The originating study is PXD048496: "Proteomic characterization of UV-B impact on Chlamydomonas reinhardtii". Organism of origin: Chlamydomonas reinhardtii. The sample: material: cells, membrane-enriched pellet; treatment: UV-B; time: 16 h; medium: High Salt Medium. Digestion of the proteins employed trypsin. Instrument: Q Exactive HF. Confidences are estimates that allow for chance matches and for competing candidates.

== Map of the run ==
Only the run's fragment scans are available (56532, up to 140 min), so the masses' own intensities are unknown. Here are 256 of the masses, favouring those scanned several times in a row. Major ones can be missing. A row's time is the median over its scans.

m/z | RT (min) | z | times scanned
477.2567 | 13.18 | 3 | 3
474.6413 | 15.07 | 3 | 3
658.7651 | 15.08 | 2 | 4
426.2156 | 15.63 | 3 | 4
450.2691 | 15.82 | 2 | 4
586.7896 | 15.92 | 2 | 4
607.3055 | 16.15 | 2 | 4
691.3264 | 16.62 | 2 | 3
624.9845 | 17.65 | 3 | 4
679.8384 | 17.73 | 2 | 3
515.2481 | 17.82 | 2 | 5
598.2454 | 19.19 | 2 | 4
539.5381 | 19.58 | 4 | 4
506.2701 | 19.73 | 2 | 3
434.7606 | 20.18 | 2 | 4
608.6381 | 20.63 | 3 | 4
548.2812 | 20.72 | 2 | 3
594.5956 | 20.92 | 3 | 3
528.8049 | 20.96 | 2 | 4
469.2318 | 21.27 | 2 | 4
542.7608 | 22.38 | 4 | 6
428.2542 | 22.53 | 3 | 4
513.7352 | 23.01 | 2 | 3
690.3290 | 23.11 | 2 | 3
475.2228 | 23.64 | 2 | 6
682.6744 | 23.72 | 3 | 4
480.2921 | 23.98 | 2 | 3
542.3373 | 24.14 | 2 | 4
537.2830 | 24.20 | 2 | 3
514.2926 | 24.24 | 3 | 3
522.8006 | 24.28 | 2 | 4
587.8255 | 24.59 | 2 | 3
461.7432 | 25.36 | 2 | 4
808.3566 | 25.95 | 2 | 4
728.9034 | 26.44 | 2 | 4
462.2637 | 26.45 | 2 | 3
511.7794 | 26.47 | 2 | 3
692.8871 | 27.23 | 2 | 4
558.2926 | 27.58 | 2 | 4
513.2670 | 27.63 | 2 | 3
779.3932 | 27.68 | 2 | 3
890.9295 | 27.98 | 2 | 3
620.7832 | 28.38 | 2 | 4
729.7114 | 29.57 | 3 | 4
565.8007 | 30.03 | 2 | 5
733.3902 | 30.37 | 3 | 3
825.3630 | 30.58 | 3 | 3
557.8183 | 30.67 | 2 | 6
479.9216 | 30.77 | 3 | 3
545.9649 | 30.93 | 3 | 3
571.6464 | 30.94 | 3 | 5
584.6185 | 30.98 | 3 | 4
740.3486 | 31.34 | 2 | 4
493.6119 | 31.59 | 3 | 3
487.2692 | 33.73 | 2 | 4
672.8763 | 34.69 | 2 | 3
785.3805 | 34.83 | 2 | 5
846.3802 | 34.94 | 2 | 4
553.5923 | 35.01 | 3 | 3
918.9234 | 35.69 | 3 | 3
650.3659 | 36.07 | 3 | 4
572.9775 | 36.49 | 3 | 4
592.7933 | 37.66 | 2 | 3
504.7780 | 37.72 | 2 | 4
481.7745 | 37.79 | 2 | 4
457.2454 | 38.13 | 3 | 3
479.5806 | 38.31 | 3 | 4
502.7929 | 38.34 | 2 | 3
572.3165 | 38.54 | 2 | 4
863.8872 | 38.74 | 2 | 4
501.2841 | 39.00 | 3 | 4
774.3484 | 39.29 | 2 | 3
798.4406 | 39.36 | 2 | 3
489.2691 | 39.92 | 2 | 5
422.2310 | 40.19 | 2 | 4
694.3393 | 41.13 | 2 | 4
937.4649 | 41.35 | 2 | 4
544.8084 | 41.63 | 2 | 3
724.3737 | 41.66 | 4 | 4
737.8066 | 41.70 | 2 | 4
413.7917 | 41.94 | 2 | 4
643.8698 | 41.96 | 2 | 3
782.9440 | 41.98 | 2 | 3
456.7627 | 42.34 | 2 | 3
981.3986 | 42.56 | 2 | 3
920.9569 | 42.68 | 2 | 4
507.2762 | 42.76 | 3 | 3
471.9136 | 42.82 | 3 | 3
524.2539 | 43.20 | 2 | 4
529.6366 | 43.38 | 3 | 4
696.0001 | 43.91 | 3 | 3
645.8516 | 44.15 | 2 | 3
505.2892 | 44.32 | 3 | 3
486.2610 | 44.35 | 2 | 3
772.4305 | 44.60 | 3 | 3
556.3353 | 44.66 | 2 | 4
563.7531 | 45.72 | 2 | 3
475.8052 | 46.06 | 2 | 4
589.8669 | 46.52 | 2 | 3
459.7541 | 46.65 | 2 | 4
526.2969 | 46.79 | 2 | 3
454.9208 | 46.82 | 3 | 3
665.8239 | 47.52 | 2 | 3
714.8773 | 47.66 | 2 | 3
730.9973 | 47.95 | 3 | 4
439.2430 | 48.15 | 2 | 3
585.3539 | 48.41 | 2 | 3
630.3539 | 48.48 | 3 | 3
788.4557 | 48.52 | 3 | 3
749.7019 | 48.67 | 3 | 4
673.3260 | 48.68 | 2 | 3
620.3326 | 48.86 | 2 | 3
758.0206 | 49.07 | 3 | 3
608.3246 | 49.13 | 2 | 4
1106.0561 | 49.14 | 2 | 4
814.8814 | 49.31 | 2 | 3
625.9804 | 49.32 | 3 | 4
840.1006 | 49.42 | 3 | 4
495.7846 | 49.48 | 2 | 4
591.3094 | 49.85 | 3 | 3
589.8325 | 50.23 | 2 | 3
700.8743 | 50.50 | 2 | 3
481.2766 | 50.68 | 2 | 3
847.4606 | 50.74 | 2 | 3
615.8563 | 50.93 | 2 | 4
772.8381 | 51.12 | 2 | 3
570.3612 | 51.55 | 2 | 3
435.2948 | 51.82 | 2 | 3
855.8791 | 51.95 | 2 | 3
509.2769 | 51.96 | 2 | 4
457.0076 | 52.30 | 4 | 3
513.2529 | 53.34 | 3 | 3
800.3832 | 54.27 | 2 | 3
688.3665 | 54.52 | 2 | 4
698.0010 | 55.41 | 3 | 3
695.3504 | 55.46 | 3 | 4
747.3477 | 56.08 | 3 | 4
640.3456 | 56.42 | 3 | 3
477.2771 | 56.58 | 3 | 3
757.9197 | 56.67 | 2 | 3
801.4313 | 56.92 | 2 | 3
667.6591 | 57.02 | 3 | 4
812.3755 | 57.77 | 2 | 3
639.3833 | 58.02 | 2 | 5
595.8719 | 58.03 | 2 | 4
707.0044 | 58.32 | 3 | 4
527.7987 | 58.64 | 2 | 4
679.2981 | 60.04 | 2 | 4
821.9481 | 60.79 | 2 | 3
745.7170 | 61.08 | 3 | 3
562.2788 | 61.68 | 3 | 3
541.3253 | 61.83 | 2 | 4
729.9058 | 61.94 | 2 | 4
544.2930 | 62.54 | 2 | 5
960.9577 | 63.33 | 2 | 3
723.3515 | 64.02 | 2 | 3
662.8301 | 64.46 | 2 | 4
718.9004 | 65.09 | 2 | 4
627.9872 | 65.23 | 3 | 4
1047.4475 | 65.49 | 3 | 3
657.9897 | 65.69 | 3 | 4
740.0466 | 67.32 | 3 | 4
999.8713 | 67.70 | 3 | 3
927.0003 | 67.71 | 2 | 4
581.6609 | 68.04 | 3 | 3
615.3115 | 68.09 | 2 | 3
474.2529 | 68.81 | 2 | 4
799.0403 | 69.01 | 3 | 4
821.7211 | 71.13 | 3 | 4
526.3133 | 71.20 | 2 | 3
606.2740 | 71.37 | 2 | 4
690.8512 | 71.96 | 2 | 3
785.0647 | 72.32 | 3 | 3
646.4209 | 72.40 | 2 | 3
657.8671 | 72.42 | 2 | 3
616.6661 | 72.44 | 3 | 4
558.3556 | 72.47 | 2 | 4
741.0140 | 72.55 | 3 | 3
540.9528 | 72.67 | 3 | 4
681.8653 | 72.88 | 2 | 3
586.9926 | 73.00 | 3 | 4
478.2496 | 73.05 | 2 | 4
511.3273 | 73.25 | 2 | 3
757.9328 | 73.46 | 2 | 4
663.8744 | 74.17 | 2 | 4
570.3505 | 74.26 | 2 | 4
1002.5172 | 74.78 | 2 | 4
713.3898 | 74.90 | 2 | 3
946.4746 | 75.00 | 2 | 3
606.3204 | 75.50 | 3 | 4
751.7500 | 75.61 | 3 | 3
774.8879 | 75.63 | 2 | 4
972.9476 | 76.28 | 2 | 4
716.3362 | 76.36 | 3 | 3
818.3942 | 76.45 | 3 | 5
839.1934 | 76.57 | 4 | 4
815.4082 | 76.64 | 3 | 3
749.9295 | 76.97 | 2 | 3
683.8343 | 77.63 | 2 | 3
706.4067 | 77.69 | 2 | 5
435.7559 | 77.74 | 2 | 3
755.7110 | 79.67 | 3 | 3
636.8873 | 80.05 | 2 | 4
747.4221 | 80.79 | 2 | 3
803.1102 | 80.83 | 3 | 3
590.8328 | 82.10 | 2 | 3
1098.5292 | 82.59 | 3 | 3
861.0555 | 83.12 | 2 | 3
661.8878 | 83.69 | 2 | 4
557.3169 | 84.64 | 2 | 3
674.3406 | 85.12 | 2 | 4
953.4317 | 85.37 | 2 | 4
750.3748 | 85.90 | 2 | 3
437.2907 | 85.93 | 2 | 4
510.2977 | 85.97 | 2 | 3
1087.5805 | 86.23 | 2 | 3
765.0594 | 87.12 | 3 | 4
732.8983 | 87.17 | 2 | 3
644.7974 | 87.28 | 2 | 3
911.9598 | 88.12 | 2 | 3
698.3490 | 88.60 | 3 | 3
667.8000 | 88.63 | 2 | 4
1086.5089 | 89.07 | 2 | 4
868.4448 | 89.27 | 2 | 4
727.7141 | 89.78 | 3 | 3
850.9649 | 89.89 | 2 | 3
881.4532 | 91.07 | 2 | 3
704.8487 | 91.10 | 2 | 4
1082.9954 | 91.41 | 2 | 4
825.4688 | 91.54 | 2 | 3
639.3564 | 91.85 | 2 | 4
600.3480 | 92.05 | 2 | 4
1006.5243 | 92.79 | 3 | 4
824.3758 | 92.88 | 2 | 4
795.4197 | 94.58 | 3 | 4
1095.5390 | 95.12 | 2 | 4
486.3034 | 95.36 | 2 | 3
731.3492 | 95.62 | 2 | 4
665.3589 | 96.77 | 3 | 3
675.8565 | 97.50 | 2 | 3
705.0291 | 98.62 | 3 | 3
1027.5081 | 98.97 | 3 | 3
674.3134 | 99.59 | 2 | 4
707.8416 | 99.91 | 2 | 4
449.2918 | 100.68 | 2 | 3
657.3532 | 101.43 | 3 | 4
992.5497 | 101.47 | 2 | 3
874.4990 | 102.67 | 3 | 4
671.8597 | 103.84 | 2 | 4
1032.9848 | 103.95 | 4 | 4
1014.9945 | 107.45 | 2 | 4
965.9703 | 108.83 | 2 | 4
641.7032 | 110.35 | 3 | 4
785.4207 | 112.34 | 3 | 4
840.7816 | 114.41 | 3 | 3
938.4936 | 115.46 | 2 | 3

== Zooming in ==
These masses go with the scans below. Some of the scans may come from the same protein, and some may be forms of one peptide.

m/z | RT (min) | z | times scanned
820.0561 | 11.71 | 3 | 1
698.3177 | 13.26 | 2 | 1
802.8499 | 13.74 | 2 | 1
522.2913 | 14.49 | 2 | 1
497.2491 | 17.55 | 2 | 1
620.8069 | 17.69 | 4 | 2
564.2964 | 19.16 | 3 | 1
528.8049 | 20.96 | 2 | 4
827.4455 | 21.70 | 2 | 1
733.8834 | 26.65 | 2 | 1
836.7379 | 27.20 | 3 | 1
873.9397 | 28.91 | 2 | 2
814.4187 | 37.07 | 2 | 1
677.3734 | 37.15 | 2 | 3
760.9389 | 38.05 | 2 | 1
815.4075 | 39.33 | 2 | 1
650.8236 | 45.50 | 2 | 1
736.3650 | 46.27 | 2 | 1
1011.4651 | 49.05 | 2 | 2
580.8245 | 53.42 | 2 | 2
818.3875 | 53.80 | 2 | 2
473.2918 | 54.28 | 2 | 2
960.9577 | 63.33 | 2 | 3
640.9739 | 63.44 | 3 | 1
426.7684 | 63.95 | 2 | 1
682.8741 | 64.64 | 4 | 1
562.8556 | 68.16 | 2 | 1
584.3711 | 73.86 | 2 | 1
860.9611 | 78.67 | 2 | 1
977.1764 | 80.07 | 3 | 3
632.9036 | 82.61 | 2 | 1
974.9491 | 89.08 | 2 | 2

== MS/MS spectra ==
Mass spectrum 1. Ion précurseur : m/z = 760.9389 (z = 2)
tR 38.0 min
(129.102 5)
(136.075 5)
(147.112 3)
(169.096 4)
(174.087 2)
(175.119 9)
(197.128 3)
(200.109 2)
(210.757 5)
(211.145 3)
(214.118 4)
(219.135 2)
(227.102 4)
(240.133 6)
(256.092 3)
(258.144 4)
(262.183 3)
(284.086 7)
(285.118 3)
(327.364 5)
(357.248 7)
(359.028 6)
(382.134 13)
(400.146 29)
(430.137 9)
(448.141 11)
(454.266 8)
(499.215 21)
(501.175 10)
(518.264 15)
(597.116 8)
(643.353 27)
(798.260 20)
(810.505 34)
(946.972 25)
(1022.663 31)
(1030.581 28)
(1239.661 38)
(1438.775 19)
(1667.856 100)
Top candidate: [Formyl]-AGQDVVLPVEKPIK
How sure: very low, 35%
Close rivals: something unlisted, moderate, 65%
From: dihydroxy-acid dehydratase (CHLRE_03g206600v5, A8IX80), if the peptide is right
Identified fragments: 129.10 (y(1)-H2O+) | 147.11 (y(1)+) | 285.12 (b(3)+) | 357.25 (y(3)+) | 382.13 (b(4)-H2O+) | 400.15 (b(4)+) | 454.27 (PVEK internal) | 499.22 (b(5)+) | 810.51 (y(7)+) | 1022.66 (y(9)+)

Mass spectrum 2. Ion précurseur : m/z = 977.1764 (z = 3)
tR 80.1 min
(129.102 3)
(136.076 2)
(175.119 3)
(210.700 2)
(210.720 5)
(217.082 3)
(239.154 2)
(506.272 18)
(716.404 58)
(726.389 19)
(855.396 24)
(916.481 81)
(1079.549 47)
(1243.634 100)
Top candidate: EKPPLPAINEQTLQQYYAEPLPSFR
How sure: low, 60%
Close rivals: something unlisted, low, 40%
From: Serine/threonine protein phosphatase 2A regulatory subunit (CHLRE_13g567800v5, A8HS05), if the peptide is right
Identified fragments: 136.08 (Y immonium) | 175.12 (y(1)+) | 506.27 (y(4)+) | 716.40 (y(6)+) | 916.48 (y(8)+) | 1079.55 (y(9)+)

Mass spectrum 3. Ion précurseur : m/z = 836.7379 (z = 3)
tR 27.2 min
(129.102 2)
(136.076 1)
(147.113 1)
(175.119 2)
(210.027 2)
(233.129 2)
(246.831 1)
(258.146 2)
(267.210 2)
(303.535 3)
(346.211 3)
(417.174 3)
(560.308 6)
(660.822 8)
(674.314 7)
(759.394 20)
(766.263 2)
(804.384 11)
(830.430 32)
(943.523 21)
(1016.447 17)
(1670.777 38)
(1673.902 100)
Top candidate: [Formyl]-VKADRDESSPYAAM[Oxidation]LAAQDVAQK
How sure: very low, 35%
Close rivals: something unlisted, moderate, 65%
From: Small ribosomal subunit protein uS11 (RPS14, P46295), if the peptide is right
Identified fragments: 129.10 (y(1)-H2O+) | 136.08 (Y immonium) | 147.11 (y(1)+) | 258.15 (y(2)-NH3+) | 346.21 (y(3)+) | 560.31 (y(5)+) | 674.31 (b(12)++) | 759.39 (y(7)+) | 830.43 (y(8)+) | 943.52 (y(9)+) | 1016.45 (b(9)+)

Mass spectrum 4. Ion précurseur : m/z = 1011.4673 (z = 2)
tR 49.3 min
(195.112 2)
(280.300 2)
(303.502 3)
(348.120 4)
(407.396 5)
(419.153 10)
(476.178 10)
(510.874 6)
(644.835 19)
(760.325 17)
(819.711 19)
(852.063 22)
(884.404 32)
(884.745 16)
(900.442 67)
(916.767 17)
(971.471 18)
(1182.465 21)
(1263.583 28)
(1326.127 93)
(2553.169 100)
Top candidate: [Formyl]-GFDAGANVYQAPPSSLDER
How sure: low, 40%
Close rivals: something unlisted, low, 60%
From: Aconitate hydratase, mitochondrial (CHLRE_01g042750v5, A0A2K3E7I5), if the peptide is right
Identified fragments: 348.12 (b(3)+) | 419.15 (b(4)+) | 476.18 (b(5)+) | 760.33 (b(8)+) | 900.44 (y(8)+) | 971.47 (y(9)+)

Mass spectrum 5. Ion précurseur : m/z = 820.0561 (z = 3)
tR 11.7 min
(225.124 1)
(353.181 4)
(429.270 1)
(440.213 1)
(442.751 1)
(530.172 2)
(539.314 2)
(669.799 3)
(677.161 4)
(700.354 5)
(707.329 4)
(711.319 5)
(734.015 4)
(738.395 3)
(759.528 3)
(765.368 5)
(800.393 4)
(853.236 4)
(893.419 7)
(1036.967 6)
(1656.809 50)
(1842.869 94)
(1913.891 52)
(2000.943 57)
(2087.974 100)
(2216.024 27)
Top candidate: ELQSSAGEGAESSGVEGQAQPQRR
How sure: high, 90%
From: Rhodanese domain-containing protein (CHLRE_09g416850v5, A0A2K3DG19)
Identified fragments: 225.12 (b(2)-H2O+) | 353.18 (b(3)-H2O+) | 440.21 (b(4)-H2O+) | 539.31 (y(4)-NH3+) | 700.35 (y(13)++) | 738.40 (y(6)-NH3+) | 800.39 (y(15)++) | 893.42 (y(17)++) | 1656.81 (y(16)+) | 1842.87 (y(18)+) | 1913.89 (y(19)+) | 2000.94 (y(20)+) | 2087.97 (y(21)+) | 2216.02 (y(22)+)

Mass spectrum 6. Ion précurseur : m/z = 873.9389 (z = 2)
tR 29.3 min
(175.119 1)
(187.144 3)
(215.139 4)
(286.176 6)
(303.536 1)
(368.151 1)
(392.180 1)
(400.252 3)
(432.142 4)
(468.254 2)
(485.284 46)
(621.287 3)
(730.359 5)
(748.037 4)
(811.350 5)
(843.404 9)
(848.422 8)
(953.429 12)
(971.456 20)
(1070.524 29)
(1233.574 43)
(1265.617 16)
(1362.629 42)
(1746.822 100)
Top candidate: TLAVEYVQNEDPNVR
How sure: very high, 99%
From: RRM domain-containing protein (CHLRE_16g674250v5, A0A2K3CVI3)
Identified fragments: 175.12 (y(1)+) | 187.14 (a(2)+) | 215.14 (b(2)+) | 286.18 (b(3)+) | 392.18 (VEY internal) | 468.25 (y(4)-NH3+) | 485.28 (y(4)+) | 843.40 (y(7)+) | 971.46 (y(8)+) | 1070.52 (y(9)+) | 1362.63 (y(11)+)

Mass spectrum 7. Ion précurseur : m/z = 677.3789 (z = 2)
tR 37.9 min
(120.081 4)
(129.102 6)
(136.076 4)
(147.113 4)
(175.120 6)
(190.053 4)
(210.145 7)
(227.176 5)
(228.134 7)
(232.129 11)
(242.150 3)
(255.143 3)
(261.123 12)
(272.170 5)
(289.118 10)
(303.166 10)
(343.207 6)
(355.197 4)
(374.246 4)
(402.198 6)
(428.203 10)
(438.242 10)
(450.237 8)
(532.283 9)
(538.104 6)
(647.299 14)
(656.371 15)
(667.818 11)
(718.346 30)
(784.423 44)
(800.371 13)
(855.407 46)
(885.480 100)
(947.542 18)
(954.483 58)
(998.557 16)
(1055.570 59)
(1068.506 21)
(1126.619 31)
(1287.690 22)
Top candidate: GAVAGLTGAAAELPR
How sure: very high, 99%
From: Rhodanese domain-containing protein (CHLRE_09g416850v5, A0A2K3DG19)
Identified fragments: 175.12 (y(1)+) | 228.13 (b(3)+) | 242.15 (AVA internal) | 255.14 (y(2)-NH3+) | 272.17 (y(2)+) | 355.20 (y(7)-H2O++) | 656.37 (y(6)+) | 784.42 (y(8)+) | 885.48 (y(9)+) | 998.56 (y(10)+) | 1055.57 (y(11)+) | 1126.62 (y(12)+)

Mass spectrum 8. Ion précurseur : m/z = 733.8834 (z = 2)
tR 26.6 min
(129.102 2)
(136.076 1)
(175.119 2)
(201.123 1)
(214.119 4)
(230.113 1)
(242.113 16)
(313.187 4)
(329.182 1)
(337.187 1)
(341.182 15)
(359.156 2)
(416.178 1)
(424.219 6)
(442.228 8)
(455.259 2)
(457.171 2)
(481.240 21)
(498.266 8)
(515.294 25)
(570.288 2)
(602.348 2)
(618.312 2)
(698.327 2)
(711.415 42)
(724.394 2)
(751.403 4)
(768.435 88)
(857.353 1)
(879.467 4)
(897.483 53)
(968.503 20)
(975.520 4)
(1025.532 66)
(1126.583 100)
Top candidate: [Formyl]-NVVTGAEGPVPATAR
How sure: high, 90%
From: Aconitate hydratase, mitochondrial (CHLRE_01g042750v5, A0A2K3E7I5)
Identified fragments: 175.12 (y(1)+) | 201.12 (VT internal) | 214.12 (a(2)+) | 230.11 (TGA internal) | 242.11 (b(2)+) | 313.19 (a(3)+) | 329.18 (VTGA internal) | 341.18 (b(3)+) | 359.16 (TGAE internal) | 424.22 (b(4)-H2O+) | 442.23 (b(4)+) | 481.24 (b(5)-H2O+) | 498.27 (y(5)-NH3+) | 515.29 (y(5)+) | 570.29 (b(6)+) | 711.42 (y(7)+) | 751.40 (y(8)-NH3+) | 768.44 (y(8)+) | 879.47 (y(9)-H2O+) | 897.48 (y(9)+) | 1025.53 (y(11)+) | 1126.58 (y(12)+)

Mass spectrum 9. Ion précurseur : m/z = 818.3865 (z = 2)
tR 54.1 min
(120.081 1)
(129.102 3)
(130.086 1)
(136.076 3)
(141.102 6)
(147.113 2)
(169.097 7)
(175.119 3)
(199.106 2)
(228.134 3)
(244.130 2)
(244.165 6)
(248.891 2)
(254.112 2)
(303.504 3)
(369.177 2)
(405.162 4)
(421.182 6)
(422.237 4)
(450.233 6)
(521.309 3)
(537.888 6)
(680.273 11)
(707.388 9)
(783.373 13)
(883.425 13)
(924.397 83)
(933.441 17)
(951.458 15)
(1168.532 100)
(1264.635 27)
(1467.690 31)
Top candidate: APPTTPFPFC[Carbamidomethyl]VC[Carbamidomethyl]NK
How sure: high, 90%
From: Pherophorin domain-containing protein (CHLRE_05g238650v5, A0A2K3DT03)
Identified fragments: 120.08 (F immonium) | 129.10 (y(1)-H2O+) | 130.09 (y(1)-NH3+) | 141.10 (a(2)+) | 147.11 (y(1)+) | 169.10 (b(2)+) | 199.11 (PT internal) | 244.13 (y(2)-NH3+) | 405.16 (PFC[Carbamidomethyl] internal) | 421.18 (y(3)+) | 450.23 (b(5)-H2O+) | 680.27 (y(5)+) | 924.40 (y(7)+) | 1168.53 (y(9)+) | 1467.69 (y(12)+)

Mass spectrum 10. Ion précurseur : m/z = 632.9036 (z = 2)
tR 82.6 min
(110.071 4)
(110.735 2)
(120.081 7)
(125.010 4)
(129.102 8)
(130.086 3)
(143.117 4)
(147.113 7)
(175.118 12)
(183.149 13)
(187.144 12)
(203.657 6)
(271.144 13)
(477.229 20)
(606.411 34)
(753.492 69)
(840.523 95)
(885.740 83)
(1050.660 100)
Top candidate: TLPISPAAILLR
How sure: high, 90%
From: Phospholipid-transporting ATPase (CHLRE_12g536000v5, A0A2K3D560)
Identified fragments: 175.12 (y(1)+) | 187.14 (a(2)+) | 753.49 (y(7)+) | 840.52 (y(8)+) | 1050.66 (y(10)+)

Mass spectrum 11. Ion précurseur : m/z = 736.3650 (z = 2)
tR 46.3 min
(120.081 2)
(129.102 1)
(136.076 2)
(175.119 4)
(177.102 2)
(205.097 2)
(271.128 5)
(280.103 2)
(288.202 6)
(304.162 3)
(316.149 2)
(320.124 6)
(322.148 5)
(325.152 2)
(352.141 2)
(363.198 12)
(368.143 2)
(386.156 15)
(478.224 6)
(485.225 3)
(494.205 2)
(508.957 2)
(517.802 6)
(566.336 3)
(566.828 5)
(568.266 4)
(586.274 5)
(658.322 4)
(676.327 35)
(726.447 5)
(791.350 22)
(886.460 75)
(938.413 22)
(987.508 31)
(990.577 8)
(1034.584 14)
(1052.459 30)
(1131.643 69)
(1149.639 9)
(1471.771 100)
Top candidate: [Formyl]-IEDVTPIPTDSTR
How sure: high, 90%
From: Small ribosomal subunit protein uS11 (RPS14, P46295)
Identified fragments: 175.12 (y(1)+) | 271.13 (b(2)+) | 316.15 (DVT internal) | 363.20 (y(3)+) | 368.14 (b(3)-H2O+) | 386.16 (b(3)+) | 478.22 (y(4)+) | 485.23 (b(4)+) | 568.27 (b(5)-H2O+) | 586.27 (b(5)+) | 658.32 (y(6)-H2O+) | 676.33 (y(6)+) | 886.46 (y(8)+) | 987.51 (y(9)+)

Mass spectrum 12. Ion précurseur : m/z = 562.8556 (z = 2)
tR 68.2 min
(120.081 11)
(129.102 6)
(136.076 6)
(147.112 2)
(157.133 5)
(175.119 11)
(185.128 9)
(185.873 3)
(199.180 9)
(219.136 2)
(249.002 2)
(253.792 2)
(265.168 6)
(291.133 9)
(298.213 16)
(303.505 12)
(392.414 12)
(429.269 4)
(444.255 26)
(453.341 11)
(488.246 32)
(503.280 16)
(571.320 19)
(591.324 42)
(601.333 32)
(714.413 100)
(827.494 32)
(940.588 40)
Top candidate: ALLLLLPSER
How sure: very high, 99%
From: ATP-dependent RNA helicase (CHLRE_03g156150v5, A0A2K3DW12)
Identified fragments: 157.13 (a(2)+) | 175.12 (y(1)+) | 185.13 (b(2)+) | 298.21 (b(3)+) | 453.34 (LLLL internal) | 488.25 (y(4)+) | 601.33 (y(5)+) | 714.41 (y(6)+) | 827.49 (y(7)+) | 940.59 (y(8)+)

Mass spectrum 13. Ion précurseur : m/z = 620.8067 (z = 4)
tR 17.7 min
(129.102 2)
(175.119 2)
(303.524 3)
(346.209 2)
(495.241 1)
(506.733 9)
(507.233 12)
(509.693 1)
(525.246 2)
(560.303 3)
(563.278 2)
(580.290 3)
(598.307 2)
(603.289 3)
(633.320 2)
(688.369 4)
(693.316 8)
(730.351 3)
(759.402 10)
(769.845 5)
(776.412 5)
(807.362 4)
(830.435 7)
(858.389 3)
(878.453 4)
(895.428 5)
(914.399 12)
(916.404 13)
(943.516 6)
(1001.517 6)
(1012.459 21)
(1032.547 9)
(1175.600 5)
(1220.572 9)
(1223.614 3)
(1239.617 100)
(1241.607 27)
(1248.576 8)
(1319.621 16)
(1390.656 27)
Top candidate: VKADRDESSPYAAM[Oxidation]LAAQDVAQK
How sure: high, 90%
From: Small ribosomal subunit protein uS11 (RPS14, P46295)
Identified fragments: 129.10 (y(1)-H2O+) | 346.21 (y(3)+) | 560.30 (y(5)+) | 688.37 (y(6)+) | 759.40 (y(7)+) | 830.44 (y(8)+) | 943.52 (y(9)+) | 1248.58 (b(11)+) | 1319.62 (b(12)+) | 1390.66 (b(13)+)

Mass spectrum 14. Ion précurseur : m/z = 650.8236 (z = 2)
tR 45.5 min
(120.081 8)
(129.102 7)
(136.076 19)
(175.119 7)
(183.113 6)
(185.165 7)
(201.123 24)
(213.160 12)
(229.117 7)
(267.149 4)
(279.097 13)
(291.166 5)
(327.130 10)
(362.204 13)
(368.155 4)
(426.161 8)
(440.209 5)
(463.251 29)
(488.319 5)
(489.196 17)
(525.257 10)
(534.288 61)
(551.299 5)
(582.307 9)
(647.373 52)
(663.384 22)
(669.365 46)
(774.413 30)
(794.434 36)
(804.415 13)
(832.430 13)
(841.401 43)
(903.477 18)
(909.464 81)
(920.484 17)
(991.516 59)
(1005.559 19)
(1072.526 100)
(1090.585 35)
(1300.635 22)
Top candidate: EVYDFLATAGSK
How sure: very high, 99%
From: Aconitate hydratase, mitochondrial (CHLRE_01g042750v5, A0A2K3E7I5)
Identified fragments: 120.08 (F immonium) | 129.10 (y(1)-H2O+) | 136.08 (Y immonium) | 201.12 (a(2)+) | 229.12 (b(2)+) | 279.10 (YD internal) | 291.17 (y(3)+) | 362.20 (y(4)+) | 463.25 (y(5)+) | 489.20 (b(4)-H2O+) | 534.29 (y(6)+) | 647.37 (y(7)+) | 794.43 (y(8)+) | 909.46 (y(9)+) | 1072.53 (y(10)+) | 1300.64 (precursor+)

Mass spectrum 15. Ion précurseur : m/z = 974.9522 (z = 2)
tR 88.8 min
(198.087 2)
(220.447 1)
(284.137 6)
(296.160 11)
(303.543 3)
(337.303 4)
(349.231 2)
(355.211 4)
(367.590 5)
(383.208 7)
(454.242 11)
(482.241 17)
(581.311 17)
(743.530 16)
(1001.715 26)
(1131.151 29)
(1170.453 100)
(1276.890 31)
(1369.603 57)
Top candidate: [Formyl]-GLPWVVVGDENYGEGSSR
How sure: low, 40%
Close rivals: something unlisted, low, 60%
From: Aconitate hydratase, mitochondrial (CHLRE_01g042750v5, A0A2K3E7I5), if the peptide is right
Identified fragments: 284.14 (PW internal) | 296.16 (b(3)+) | 383.21 (PWV internal) | 454.24 (a(4)+) | 482.24 (b(4)+) | 581.31 (b(5)+) | 1170.45 (y(11)+)

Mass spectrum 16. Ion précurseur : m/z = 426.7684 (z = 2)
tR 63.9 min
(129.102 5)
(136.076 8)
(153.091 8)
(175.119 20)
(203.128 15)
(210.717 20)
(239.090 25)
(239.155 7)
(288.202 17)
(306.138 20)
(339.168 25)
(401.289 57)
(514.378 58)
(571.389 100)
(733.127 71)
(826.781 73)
Top candidate: [Gln->pyro-Glu]-QAVGLLLR
How sure: very high, 99%
From: Uncharacterized protein (CHLRE_09g394350v5, A0A2K3DDA3)
Identified fragments: 175.12 (y(1)+) | 288.20 (y(2)+) | 339.17 (b(4)+) | 401.29 (y(3)+) | 514.38 (y(4)+) | 571.39 (y(5)+)

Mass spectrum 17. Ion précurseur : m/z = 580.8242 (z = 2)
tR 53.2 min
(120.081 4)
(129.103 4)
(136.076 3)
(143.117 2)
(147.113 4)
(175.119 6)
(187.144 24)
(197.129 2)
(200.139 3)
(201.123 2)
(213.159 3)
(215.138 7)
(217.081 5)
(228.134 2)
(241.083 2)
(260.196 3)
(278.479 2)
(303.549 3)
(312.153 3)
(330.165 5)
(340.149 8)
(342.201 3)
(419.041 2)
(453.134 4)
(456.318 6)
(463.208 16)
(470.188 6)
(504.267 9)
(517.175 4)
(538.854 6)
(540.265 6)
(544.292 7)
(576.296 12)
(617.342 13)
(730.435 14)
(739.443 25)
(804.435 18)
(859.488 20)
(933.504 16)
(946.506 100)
Top candidate: TLSELIDLEK
How sure: very high, 99%
From: DNA-directed RNA polymerase subunit beta N-terminal section (rpoB1, Q8HTL6)
Identified fragments: 129.10 (y(1)-H2O+) | 147.11 (y(1)+) | 187.14 (a(2)+) | 197.13 (b(2)-H2O+) | 201.12 (LS internal) | 215.14 (b(2)+) | 217.08 (SE internal) | 312.15 (LSE-H2O internal) | 330.17 (LSE internal) | 342.20 (LID internal) | 504.27 (y(4)+) | 544.29 (b(5)+) | 617.34 (y(5)+) | 730.44 (y(6)+) | 859.49 (y(7)+) | 946.51 (y(8)+)

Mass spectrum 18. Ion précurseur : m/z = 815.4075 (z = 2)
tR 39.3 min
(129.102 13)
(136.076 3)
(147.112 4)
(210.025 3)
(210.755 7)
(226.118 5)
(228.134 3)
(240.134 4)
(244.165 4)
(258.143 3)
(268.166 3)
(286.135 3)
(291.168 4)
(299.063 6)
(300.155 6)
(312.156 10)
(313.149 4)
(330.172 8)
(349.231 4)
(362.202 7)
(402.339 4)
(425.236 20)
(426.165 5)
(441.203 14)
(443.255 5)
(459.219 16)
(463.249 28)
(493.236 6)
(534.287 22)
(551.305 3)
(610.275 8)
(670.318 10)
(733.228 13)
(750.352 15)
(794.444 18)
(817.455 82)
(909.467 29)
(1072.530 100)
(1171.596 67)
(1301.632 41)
Against scan 14, this peptide measures about 329.17 Da heavier. Recurring here: that scan's y(3)+, y(4)+, y(5)+, y(6)+, y(8)+, y(9)+ and y(10)+.
Top candidate: SNKEVYDFLATAGSK
How sure: very high, 99%
From: Aconitate hydratase, mitochondrial (CHLRE_01g042750v5, A0A2K3E7I5)
Identified fragments: 129.10 (y(1)-H2O+) | 136.08 (Y immonium) | 147.11 (y(1)+) | 240.13 (KE-H2O internal) | 258.14 (KE internal) | 291.17 (y(3)+) | 313.15 (b(3)-NH3+) | 362.20 (y(4)+) | 426.17 (YDF internal) | 459.22 (b(4)+) | 463.25 (y(5)+) | 534.29 (y(6)+) | 794.44 (y(8)+) | 909.47 (y(9)+) | 1072.53 (y(10)+) | 1171.60 (y(11)+)

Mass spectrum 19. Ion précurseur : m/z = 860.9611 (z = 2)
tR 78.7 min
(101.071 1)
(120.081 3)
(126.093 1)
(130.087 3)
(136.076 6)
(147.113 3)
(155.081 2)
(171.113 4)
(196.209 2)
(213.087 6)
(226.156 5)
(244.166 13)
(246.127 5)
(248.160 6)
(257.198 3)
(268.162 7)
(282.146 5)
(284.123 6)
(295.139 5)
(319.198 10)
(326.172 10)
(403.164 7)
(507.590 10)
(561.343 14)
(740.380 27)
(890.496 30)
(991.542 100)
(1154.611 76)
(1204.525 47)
Top candidate: LGAPDLYTSEIGFLPK
How sure: very high, 99%
From: DNA-directed RNA polymerase subunit beta N-terminal section (rpoB1, Q8HTL6)
Identified fragments: 120.08 (F immonium) | 130.09 (y(1)-NH3+) | 136.08 (Y immonium) | 147.11 (y(1)+) | 171.11 (b(2)+) | 213.09 (PD internal) | 226.16 (y(2)-H2O+) | 244.17 (y(2)+) | 284.12 (APD internal) | 326.17 (PDL internal) | 561.34 (y(5)+) | 740.38 (y(13)++) | 890.50 (y(8)+) | 991.54 (y(9)+) | 1154.61 (y(10)+)

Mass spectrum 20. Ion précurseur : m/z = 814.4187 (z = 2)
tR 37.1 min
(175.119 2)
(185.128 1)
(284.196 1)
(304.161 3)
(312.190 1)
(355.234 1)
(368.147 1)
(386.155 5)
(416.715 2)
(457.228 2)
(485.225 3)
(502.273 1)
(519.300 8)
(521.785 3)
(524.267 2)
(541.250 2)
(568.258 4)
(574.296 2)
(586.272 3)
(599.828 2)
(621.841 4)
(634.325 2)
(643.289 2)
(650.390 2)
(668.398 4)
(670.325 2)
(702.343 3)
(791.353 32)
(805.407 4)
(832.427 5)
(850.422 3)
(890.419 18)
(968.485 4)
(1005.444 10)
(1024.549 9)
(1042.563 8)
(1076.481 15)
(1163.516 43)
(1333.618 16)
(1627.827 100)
Compared with scan 11, the neutral mass is about 156.11 Da heavier. Shared peaks include scan 11's b(3)+, b(4)+, b(5)+ and y(1)+. Shifted by that mass: that scan's y(3)+ to 519.30 (y(4)+ here), y(4)+ to 634.33 (y(5)+ here), y(6)+ to 832.43 (y(7)+ here), y(8)+ to 1042.56 (y(9)+ here).
Top candidate: [Formyl]-IEDVTPIPTDSTRR
How sure: high, 85%
Close rivals: something unlisted, very low, 15%
From: Small ribosomal subunit protein uS11 (RPS14, P46295)
Identified fragments: 175.12 (y(1)+) | 368.15 (b(3)-H2O+) | 386.16 (b(3)+) | 416.72 (y(7)++) | 457.23 (a(4)+) | 485.23 (b(4)+) | 502.27 (y(4)-NH3+) | 519.30 (y(4)+) | 521.79 (y(9)++) | 568.26 (b(5)-H2O+) | 586.27 (b(5)+) | 621.84 (y(11)++) | 634.33 (y(5)+) | 805.41 (precursor-H2O++) | 832.43 (y(7)+) | 1024.55 (y(9)-H2O+) | 1042.56 (y(9)+) | 1627.83 (precursor+)

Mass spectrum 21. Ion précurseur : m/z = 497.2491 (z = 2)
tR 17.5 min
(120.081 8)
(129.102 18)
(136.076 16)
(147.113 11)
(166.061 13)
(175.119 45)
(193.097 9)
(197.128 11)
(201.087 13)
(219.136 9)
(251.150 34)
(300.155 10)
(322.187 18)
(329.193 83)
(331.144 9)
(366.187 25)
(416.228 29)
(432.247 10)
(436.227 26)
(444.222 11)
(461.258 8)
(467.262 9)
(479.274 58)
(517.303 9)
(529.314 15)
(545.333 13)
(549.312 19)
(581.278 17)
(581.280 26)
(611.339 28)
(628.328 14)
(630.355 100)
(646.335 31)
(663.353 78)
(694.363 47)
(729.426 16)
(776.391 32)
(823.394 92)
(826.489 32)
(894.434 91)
Top candidate: VAC[Carbamidomethyl]NLGGFR
How sure: very high, 99%
From: SRCR domain-containing protein (CHLRE_10g420850v5, A0A2K3D963)
Identified fragments: 120.08 (F immonium) | 175.12 (y(1)+) | 322.19 (y(2)+) | 331.14 (b(3)+) | 436.23 (y(4)+) | 549.31 (y(5)+) | 646.34 (y(6)-NH3+) | 663.35 (y(6)+) | 823.39 (y(7)+) | 894.43 (y(8)+)

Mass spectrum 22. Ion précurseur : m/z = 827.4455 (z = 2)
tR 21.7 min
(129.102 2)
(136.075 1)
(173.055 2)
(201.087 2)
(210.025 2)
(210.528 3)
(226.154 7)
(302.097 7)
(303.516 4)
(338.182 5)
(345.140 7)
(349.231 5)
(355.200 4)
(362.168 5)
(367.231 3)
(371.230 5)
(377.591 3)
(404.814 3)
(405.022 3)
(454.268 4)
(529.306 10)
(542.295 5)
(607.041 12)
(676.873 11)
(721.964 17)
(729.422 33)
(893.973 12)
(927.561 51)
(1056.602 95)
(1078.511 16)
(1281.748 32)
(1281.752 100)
Top candidate: GDEAPKEVVSLGPTVR
How sure: high, 90%
From: Small ribosomal subunit protein uS11 (RPS14, P46295)
Identified fragments: 173.06 (b(2)+) | 201.09 (EA internal) | 226.15 (PK internal) | 302.10 (b(3)+) | 454.27 (PKEV internal) | 529.31 (y(5)+) | 729.42 (y(7)+) | 927.56 (y(9)+) | 1056.60 (y(10)+) | 1281.75 (y(12)+)

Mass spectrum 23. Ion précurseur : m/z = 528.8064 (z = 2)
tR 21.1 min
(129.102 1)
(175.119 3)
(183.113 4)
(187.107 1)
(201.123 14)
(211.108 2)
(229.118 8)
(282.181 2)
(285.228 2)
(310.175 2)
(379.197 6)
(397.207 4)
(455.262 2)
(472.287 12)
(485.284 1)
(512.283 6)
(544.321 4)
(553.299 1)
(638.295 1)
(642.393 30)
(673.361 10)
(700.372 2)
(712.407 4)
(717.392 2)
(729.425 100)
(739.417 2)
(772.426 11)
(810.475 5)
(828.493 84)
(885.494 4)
Top candidate: EVVSLGPTVR
How sure: very high, 99%
From: Small ribosomal subunit protein uS11 (RPS14, P46295)
Identified fragments: 175.12 (y(1)+) | 187.11 (VS internal) | 201.12 (a(2)+) | 211.11 (b(2)-H2O+) | 229.12 (b(2)+) | 310.18 (b(3)-H2O+) | 397.21 (b(4)-H2O+) | 455.26 (y(4)-NH3+) | 472.29 (y(4)+) | 512.28 (y(5)-NH3+) | 642.39 (y(6)+) | 729.43 (y(7)+) | 810.48 (y(8)-H2O+) | 828.49 (y(8)+)

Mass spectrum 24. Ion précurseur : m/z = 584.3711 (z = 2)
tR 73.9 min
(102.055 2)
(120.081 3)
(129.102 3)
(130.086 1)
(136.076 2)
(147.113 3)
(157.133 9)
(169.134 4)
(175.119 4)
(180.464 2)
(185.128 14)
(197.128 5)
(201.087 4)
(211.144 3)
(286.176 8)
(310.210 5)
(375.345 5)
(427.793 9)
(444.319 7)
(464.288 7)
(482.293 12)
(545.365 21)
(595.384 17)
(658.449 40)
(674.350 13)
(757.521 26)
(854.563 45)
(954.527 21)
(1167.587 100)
Top candidate: LAEPVLTALLK
How sure: very high, 99%
From: Serine/threonine protein phosphatase 2A regulatory subunit (CHLRE_13g567800v5, A8HS05)
Identified fragments: 102.06 (E immonium) | 129.10 (y(1)-H2O+) | 130.09 (y(1)-NH3+) | 147.11 (y(1)+) | 157.13 (a(2)+) | 169.13 (PV-CO internal) | 185.13 (b(2)+) | 197.13 (PV internal) | 201.09 (AE internal) | 286.18 (a(3)+) | 310.21 (PVL internal) | 427.79 (y(8)++) | 444.32 (y(4)+) | 482.29 (PVLTA internal) | 545.37 (y(5)+) | 595.38 (PVLTAL internal) | 658.45 (y(6)+) | 757.52 (y(7)+) | 854.56 (y(8)+)

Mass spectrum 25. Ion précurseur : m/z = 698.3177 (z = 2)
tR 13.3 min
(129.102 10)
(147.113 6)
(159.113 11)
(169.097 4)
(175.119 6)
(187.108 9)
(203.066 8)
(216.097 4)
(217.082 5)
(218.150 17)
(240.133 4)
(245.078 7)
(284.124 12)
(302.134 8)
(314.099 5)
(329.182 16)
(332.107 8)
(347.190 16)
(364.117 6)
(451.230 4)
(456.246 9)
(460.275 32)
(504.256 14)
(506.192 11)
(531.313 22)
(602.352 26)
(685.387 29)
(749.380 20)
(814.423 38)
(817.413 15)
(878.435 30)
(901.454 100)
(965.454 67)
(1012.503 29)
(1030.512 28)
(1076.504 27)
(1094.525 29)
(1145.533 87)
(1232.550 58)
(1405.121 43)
Top candidate: VSDESEM[Oxidation]AALEAK
How sure: very high, 99%
From: peptidyl-tRNA hydrolase (CHLRE_17g747297v5, A0A2K3CS54)
Identified fragments: 129.10 (y(1)-H2O+) | 147.11 (y(1)+) | 159.11 (a(2)+) | 169.10 (b(2)-H2O+) | 187.11 (b(2)+) | 218.15 (y(2)+) | 284.12 (b(3)-H2O+) | 302.13 (b(3)+) | 314.10 (SDE-H2O internal) | 329.18 (y(3)-H2O+) | 332.11 (SDE internal) | 347.19 (y(3)+) | 364.12 (SEM[Oxidation] internal) | 460.28 (y(4)+) | 531.31 (y(5)+) | 602.35 (y(6)+) | 685.39 (y(7)-CH4SO+) | 749.38 (y(7)+) | 878.44 (y(8)+) | 965.45 (y(9)+) | 1076.50 (y(10)-H2O+) | 1145.53 (y(11)-CH4SO+)

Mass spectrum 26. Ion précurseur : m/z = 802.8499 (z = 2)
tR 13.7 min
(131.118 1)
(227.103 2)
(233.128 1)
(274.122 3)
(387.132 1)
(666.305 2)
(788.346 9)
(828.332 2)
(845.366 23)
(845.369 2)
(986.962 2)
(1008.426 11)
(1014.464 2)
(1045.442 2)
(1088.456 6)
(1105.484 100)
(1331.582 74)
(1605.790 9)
Top candidate: LC[Carbamidomethyl]PEPYGPNQNC[Carbamidomethyl]R
How sure: high, 90%
From: Uncharacterized protein (CHLRE_07g321400v5, A0A2K3DJ22)
Identified fragments: 227.10 (PE internal) | 274.12 (b(2)+) | 387.13 (C[Carbamidomethyl]PE internal) | 788.35 (y(6)+) | 845.37 (y(7)+) | 1008.43 (y(8)+) | 1088.46 (y(9)-NH3+) | 1105.48 (y(9)+) | 1331.58 (y(11)+)

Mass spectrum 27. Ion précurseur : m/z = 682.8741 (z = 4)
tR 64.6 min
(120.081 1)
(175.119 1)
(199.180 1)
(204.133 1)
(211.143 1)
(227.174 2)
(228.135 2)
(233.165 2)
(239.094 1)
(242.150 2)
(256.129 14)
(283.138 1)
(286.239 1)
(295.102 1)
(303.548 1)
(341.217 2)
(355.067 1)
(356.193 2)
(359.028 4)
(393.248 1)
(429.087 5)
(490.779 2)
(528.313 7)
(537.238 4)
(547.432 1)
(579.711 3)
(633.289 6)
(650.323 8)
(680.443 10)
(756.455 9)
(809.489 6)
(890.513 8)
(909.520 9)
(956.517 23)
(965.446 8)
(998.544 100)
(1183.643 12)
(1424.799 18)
Top candidate: GHLDNISNNLLIGAINIENGKPNAVK
How sure: high, 90%
From: Aconitate hydratase, mitochondrial (CHLRE_01g042750v5, A0A2K3E7I5)
Identified fragments: 242.15 (IGA internal) | 283.14 (PNA internal) | 341.22 (NLL internal) | 356.19 (GAIN internal) | 528.31 (y(5)+) | 537.24 (b(5)+) | 633.29 (b(6)-NH3+) | 650.32 (b(6)+) | 956.52 (y(9)+) | 965.45 (b(9)+) | 1183.64 (y(11)+) | 1424.80 (y(14)+)

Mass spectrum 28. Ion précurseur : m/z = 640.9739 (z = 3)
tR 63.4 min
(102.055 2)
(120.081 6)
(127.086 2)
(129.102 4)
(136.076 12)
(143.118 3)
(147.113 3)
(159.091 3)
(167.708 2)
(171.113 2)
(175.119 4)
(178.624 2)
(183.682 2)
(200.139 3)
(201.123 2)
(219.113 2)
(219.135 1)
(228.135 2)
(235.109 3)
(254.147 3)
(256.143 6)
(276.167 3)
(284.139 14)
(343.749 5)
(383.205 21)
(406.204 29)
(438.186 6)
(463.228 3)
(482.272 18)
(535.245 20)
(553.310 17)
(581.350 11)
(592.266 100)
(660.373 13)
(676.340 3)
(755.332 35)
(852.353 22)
Top candidate: GLPWVVVGDENYGEGSSR
How sure: high, 90%
From: Aconitate hydratase, mitochondrial (CHLRE_01g042750v5, A0A2K3E7I5)
Identified fragments: 102.06 (E immonium) | 136.08 (Y immonium) | 143.12 (a(2)+) | 159.09 (W immonium) | 171.11 (b(2)+) | 175.12 (y(1)+) | 256.14 (PW-CO internal) | 284.14 (PW internal) | 383.21 (PWV internal) | 406.20 (y(4)+) | 482.27 (PWVV internal) | 535.25 (y(5)+) | 553.31 (b(5)+) | 592.27 (y(6)+) | 755.33 (y(7)+) | 852.35 (y(8)-NH3+)

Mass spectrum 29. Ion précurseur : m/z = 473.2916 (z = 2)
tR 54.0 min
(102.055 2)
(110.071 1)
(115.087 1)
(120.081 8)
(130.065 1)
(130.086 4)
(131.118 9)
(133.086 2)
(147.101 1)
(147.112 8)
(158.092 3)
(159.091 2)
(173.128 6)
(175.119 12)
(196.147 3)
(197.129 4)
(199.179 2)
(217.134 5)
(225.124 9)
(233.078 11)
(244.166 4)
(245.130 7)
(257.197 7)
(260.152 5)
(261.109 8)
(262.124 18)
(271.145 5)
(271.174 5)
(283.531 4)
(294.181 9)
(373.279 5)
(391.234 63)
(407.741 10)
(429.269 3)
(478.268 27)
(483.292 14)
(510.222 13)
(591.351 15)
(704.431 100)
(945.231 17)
Top candidate: LQLLSPFK
How sure: very high, 99%
From: Aconitate hydratase, mitochondrial (CHLRE_01g042750v5, A0A2K3E7I5)
Identified fragments: 120.08 (F immonium) | 130.09 (y(1)-NH3+) | 147.11 (y(1)+) | 217.13 (PF-CO internal) | 225.12 (b(2)-NH3+) | 245.13 (PF internal) | 294.18 (y(2)+) | 391.23 (y(3)+) | 407.74 (y(7)-H2O++) | 478.27 (y(4)+) | 591.35 (y(5)+) | 704.43 (y(6)+)

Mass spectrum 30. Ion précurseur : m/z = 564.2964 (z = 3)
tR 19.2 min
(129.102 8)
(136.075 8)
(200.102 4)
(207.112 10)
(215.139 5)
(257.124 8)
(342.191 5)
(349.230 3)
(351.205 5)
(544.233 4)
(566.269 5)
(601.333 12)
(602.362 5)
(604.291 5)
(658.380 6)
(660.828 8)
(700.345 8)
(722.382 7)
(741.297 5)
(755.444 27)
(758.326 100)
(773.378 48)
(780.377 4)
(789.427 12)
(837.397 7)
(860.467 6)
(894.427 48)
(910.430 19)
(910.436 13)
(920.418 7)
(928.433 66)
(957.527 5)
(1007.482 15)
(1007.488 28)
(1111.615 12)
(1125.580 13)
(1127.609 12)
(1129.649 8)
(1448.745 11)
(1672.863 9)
Top candidate: EIKLEAPHGDELPSR
How sure: very high, 99%
From: Aconitate hydratase, mitochondrial (CHLRE_01g042750v5, A0A2K3E7I5)
Identified fragments: 215.14 (a(2)+) | 601.33 (y(5)+) | 604.29 (y(11)++) | 660.83 (y(12)++) | 773.38 (y(7)+) | 910.44 (y(8)+) | 1007.49 (y(9)+) | 1448.75 (y(13)+)

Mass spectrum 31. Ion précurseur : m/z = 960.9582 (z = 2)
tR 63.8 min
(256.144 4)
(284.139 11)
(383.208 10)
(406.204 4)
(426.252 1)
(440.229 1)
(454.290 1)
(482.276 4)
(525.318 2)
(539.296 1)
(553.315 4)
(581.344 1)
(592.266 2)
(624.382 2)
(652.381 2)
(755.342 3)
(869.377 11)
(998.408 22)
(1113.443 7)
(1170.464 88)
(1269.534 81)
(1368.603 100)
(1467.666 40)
The same neutral mass as scan 28, in a different charge state and at about the same time. The peaks in common include that scan's b(5)+, y(4)+ and y(6)+.
Top candidate: GLPWVVVGDENYGEGSSR
How sure: very high, 99%
From: Aconitate hydratase, mitochondrial (CHLRE_01g042750v5, A0A2K3E7I5)
Identified fragments: 256.14 (PW-CO internal) | 284.14 (PW internal) | 383.21 (PWV internal) | 406.20 (y(4)+) | 482.28 (PWVV internal) | 525.32 (a(5)+) | 553.32 (b(5)+) | 581.34 (PWVVV internal) | 592.27 (y(6)+) | 624.38 (a(6)+) | 652.38 (b(6)+) | 869.38 (y(8)+) | 998.41 (y(9)+) | 1113.44 (y(10)+) | 1170.46 (y(11)+) | 1269.53 (y(12)+) | 1368.60 (y(13)+) | 1467.67 (y(14)+)

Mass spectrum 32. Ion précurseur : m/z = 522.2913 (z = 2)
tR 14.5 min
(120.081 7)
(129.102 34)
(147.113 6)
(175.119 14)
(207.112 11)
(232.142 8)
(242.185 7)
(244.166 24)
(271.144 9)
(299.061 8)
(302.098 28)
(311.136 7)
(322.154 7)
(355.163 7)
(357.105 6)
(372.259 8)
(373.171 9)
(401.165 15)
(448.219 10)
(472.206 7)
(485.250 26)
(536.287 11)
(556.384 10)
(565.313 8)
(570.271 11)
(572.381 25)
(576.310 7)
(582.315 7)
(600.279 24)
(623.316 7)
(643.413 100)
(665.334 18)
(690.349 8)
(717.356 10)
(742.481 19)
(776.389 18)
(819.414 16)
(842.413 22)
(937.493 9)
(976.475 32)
Top candidate: [Formyl]-TGDVASLKPK
How sure: high, 90%
From: Pherophorin domain-containing protein (CHLRE_05g238650v5, A0A2K3DT03)
Identified fragments: 129.10 (y(1)-H2O+) | 147.11 (y(1)+) | 244.17 (y(2)+) | 302.10 (b(3)+) | 372.26 (y(3)+) | 373.17 (a(4)+) | 401.17 (b(4)+) | 472.21 (b(5)+) | 572.38 (y(5)+) | 643.41 (y(6)+) | 742.48 (y(7)+)

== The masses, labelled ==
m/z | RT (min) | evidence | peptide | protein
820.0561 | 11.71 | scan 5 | ELQSSAGEGAESSGVEGQAQPQRR | Rhodanese domain-containing protein (A0A2K3DG19)
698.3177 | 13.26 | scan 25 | VSDESEM[Oxidation]AALEAK | peptidyl-tRNA hydrolase (A0A2K3CS54)
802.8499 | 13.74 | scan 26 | LC[Carbamidomethyl]PEPYGPNQNC[Carbamidomethyl]R | Uncharacterized protein (A0A2K3DJ22)
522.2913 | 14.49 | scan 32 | [Formyl]-TGDVASLKPK | Pherophorin domain-containing protein (A0A2K3DT03)
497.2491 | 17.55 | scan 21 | VAC[Carbamidomethyl]NLGGFR | SRCR domain-containing protein (A0A2K3D963)
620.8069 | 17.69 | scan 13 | VKADRDESSPYAAM[Oxidation]LAAQDVAQK | RPS14
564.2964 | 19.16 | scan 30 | EIKLEAPHGDELPSR | Aconitate hydratase, mitochondrial (A0A2K3E7I5)
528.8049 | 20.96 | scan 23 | EVVSLGPTVR | RPS14
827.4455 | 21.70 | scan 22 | GDEAPKEVVSLGPTVR | RPS14
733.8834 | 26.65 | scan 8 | [Formyl]-NVVTGAEGPVPATAR | Aconitate hydratase, mitochondrial (A0A2K3E7I5)
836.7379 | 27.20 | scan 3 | [Formyl]-VKADRDESSPYAAM[Oxidation]LAAQDVAQK (only a guess) | RPS14, if the peptide is right
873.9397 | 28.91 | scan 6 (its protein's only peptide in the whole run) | TLAVEYVQNEDPNVR | RRM domain-containing protein (A0A2K3CVI3) (rests on one peptide)
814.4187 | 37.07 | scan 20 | [Formyl]-IEDVTPIPTDSTRR | RPS14
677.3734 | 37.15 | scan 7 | GAVAGLTGAAAELPR | Rhodanese domain-containing protein (A0A2K3DG19)
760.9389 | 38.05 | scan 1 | [Formyl]-AGQDVVLPVEKPIK (only a guess) | dihydroxy-acid dehydratase (A8IX80), if the peptide is right
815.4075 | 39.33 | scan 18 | SNKEVYDFLATAGSK | Aconitate hydratase, mitochondrial (A0A2K3E7I5)
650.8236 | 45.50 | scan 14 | EVYDFLATAGSK | Aconitate hydratase, mitochondrial (A0A2K3E7I5)
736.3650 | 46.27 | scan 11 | [Formyl]-IEDVTPIPTDSTR | RPS14
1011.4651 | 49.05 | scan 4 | [Formyl]-GFDAGANVYQAPPSSLDER (only a guess) | Aconitate hydratase, mitochondrial (A0A2K3E7I5), if the peptide is right
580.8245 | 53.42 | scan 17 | TLSELIDLEK | rpoB1
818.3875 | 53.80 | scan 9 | APPTTPFPFC[Carbamidomethyl]VC[Carbamidomethyl]NK | Pherophorin domain-containing protein (A0A2K3DT03)
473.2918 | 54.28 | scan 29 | LQLLSPFK | Aconitate hydratase, mitochondrial (A0A2K3E7I5)
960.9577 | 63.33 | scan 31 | GLPWVVVGDENYGEGSSR | Aconitate hydratase, mitochondrial (A0A2K3E7I5)
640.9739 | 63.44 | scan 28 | GLPWVVVGDENYGEGSSR | Aconitate hydratase, mitochondrial (A0A2K3E7I5)
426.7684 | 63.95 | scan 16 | [Gln->pyro-Glu]-QAVGLLLR | Uncharacterized protein (A0A2K3DDA3)
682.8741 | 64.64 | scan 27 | GHLDNISNNLLIGAINIENGKPNAVK | Aconitate hydratase, mitochondrial (A0A2K3E7I5)
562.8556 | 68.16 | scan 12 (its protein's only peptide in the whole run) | ALLLLLPSER | ATP-dependent RNA helicase (A0A2K3DW12) (rests on one peptide)
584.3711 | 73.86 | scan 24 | LAEPVLTALLK | Serine/threonine protein phosphatase 2A regulatory subunit (A8HS05)
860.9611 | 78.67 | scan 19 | LGAPDLYTSEIGFLPK | rpoB1
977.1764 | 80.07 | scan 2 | EKPPLPAINEQTLQQYYAEPLPSFR (uncertain) | Serine/threonine protein phosphatase 2A regulatory subunit (A8HS05), if the peptide is right
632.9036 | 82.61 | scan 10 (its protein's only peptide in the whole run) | TLPISPAAILLR | Phospholipid-transporting ATPase (A0A2K3D560) (rests on one peptide)
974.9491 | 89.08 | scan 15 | [Formyl]-GLPWVVVGDENYGEGSSR (only a guess) | Aconitate hydratase, mitochondrial (A0A2K3E7I5), if the peptide is right

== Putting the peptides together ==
- Scans 5 and 7: 2 peptides of Rhodanese domain-containing protein (CHLRE_09g416850v5, A0A2K3DG19). These scans cover residues 305-319 and 1596-1619 of its 1690 residues.
- Scans 8, 14, 18, 27, 28, 29, 30 and 31: 7 peptides of Aconitate hydratase, mitochondrial (CHLRE_01g042750v5, A0A2K3E7I5). These scans cover residues 187-201, 562-576, 609-616, 652-692 and 698-715 of its 828 residues. Scans 4 and 15 may belong here too.
- Scans 9 and 32: 2 peptides of Pherophorin domain-containing protein (CHLRE_05g238650v5, A0A2K3DT03). These scans cover residues 403-416 and 509-518 of its 558 residues.
- Scans 11, 13, 20, 22 and 23: 5 peptides of Small ribosomal subunit protein uS11 (RPS14, P46295). These scans cover residues 9-24, 64-86 and 131-144 of its 153 residues. Scan 3 may belong here too.
- Scans 17 and 19: 2 peptides of DNA-directed RNA polymerase subunit beta N-terminal section (rpoB1, Q8HTL6). These scans cover residues 417-426 and 700-715 of its 822 residues.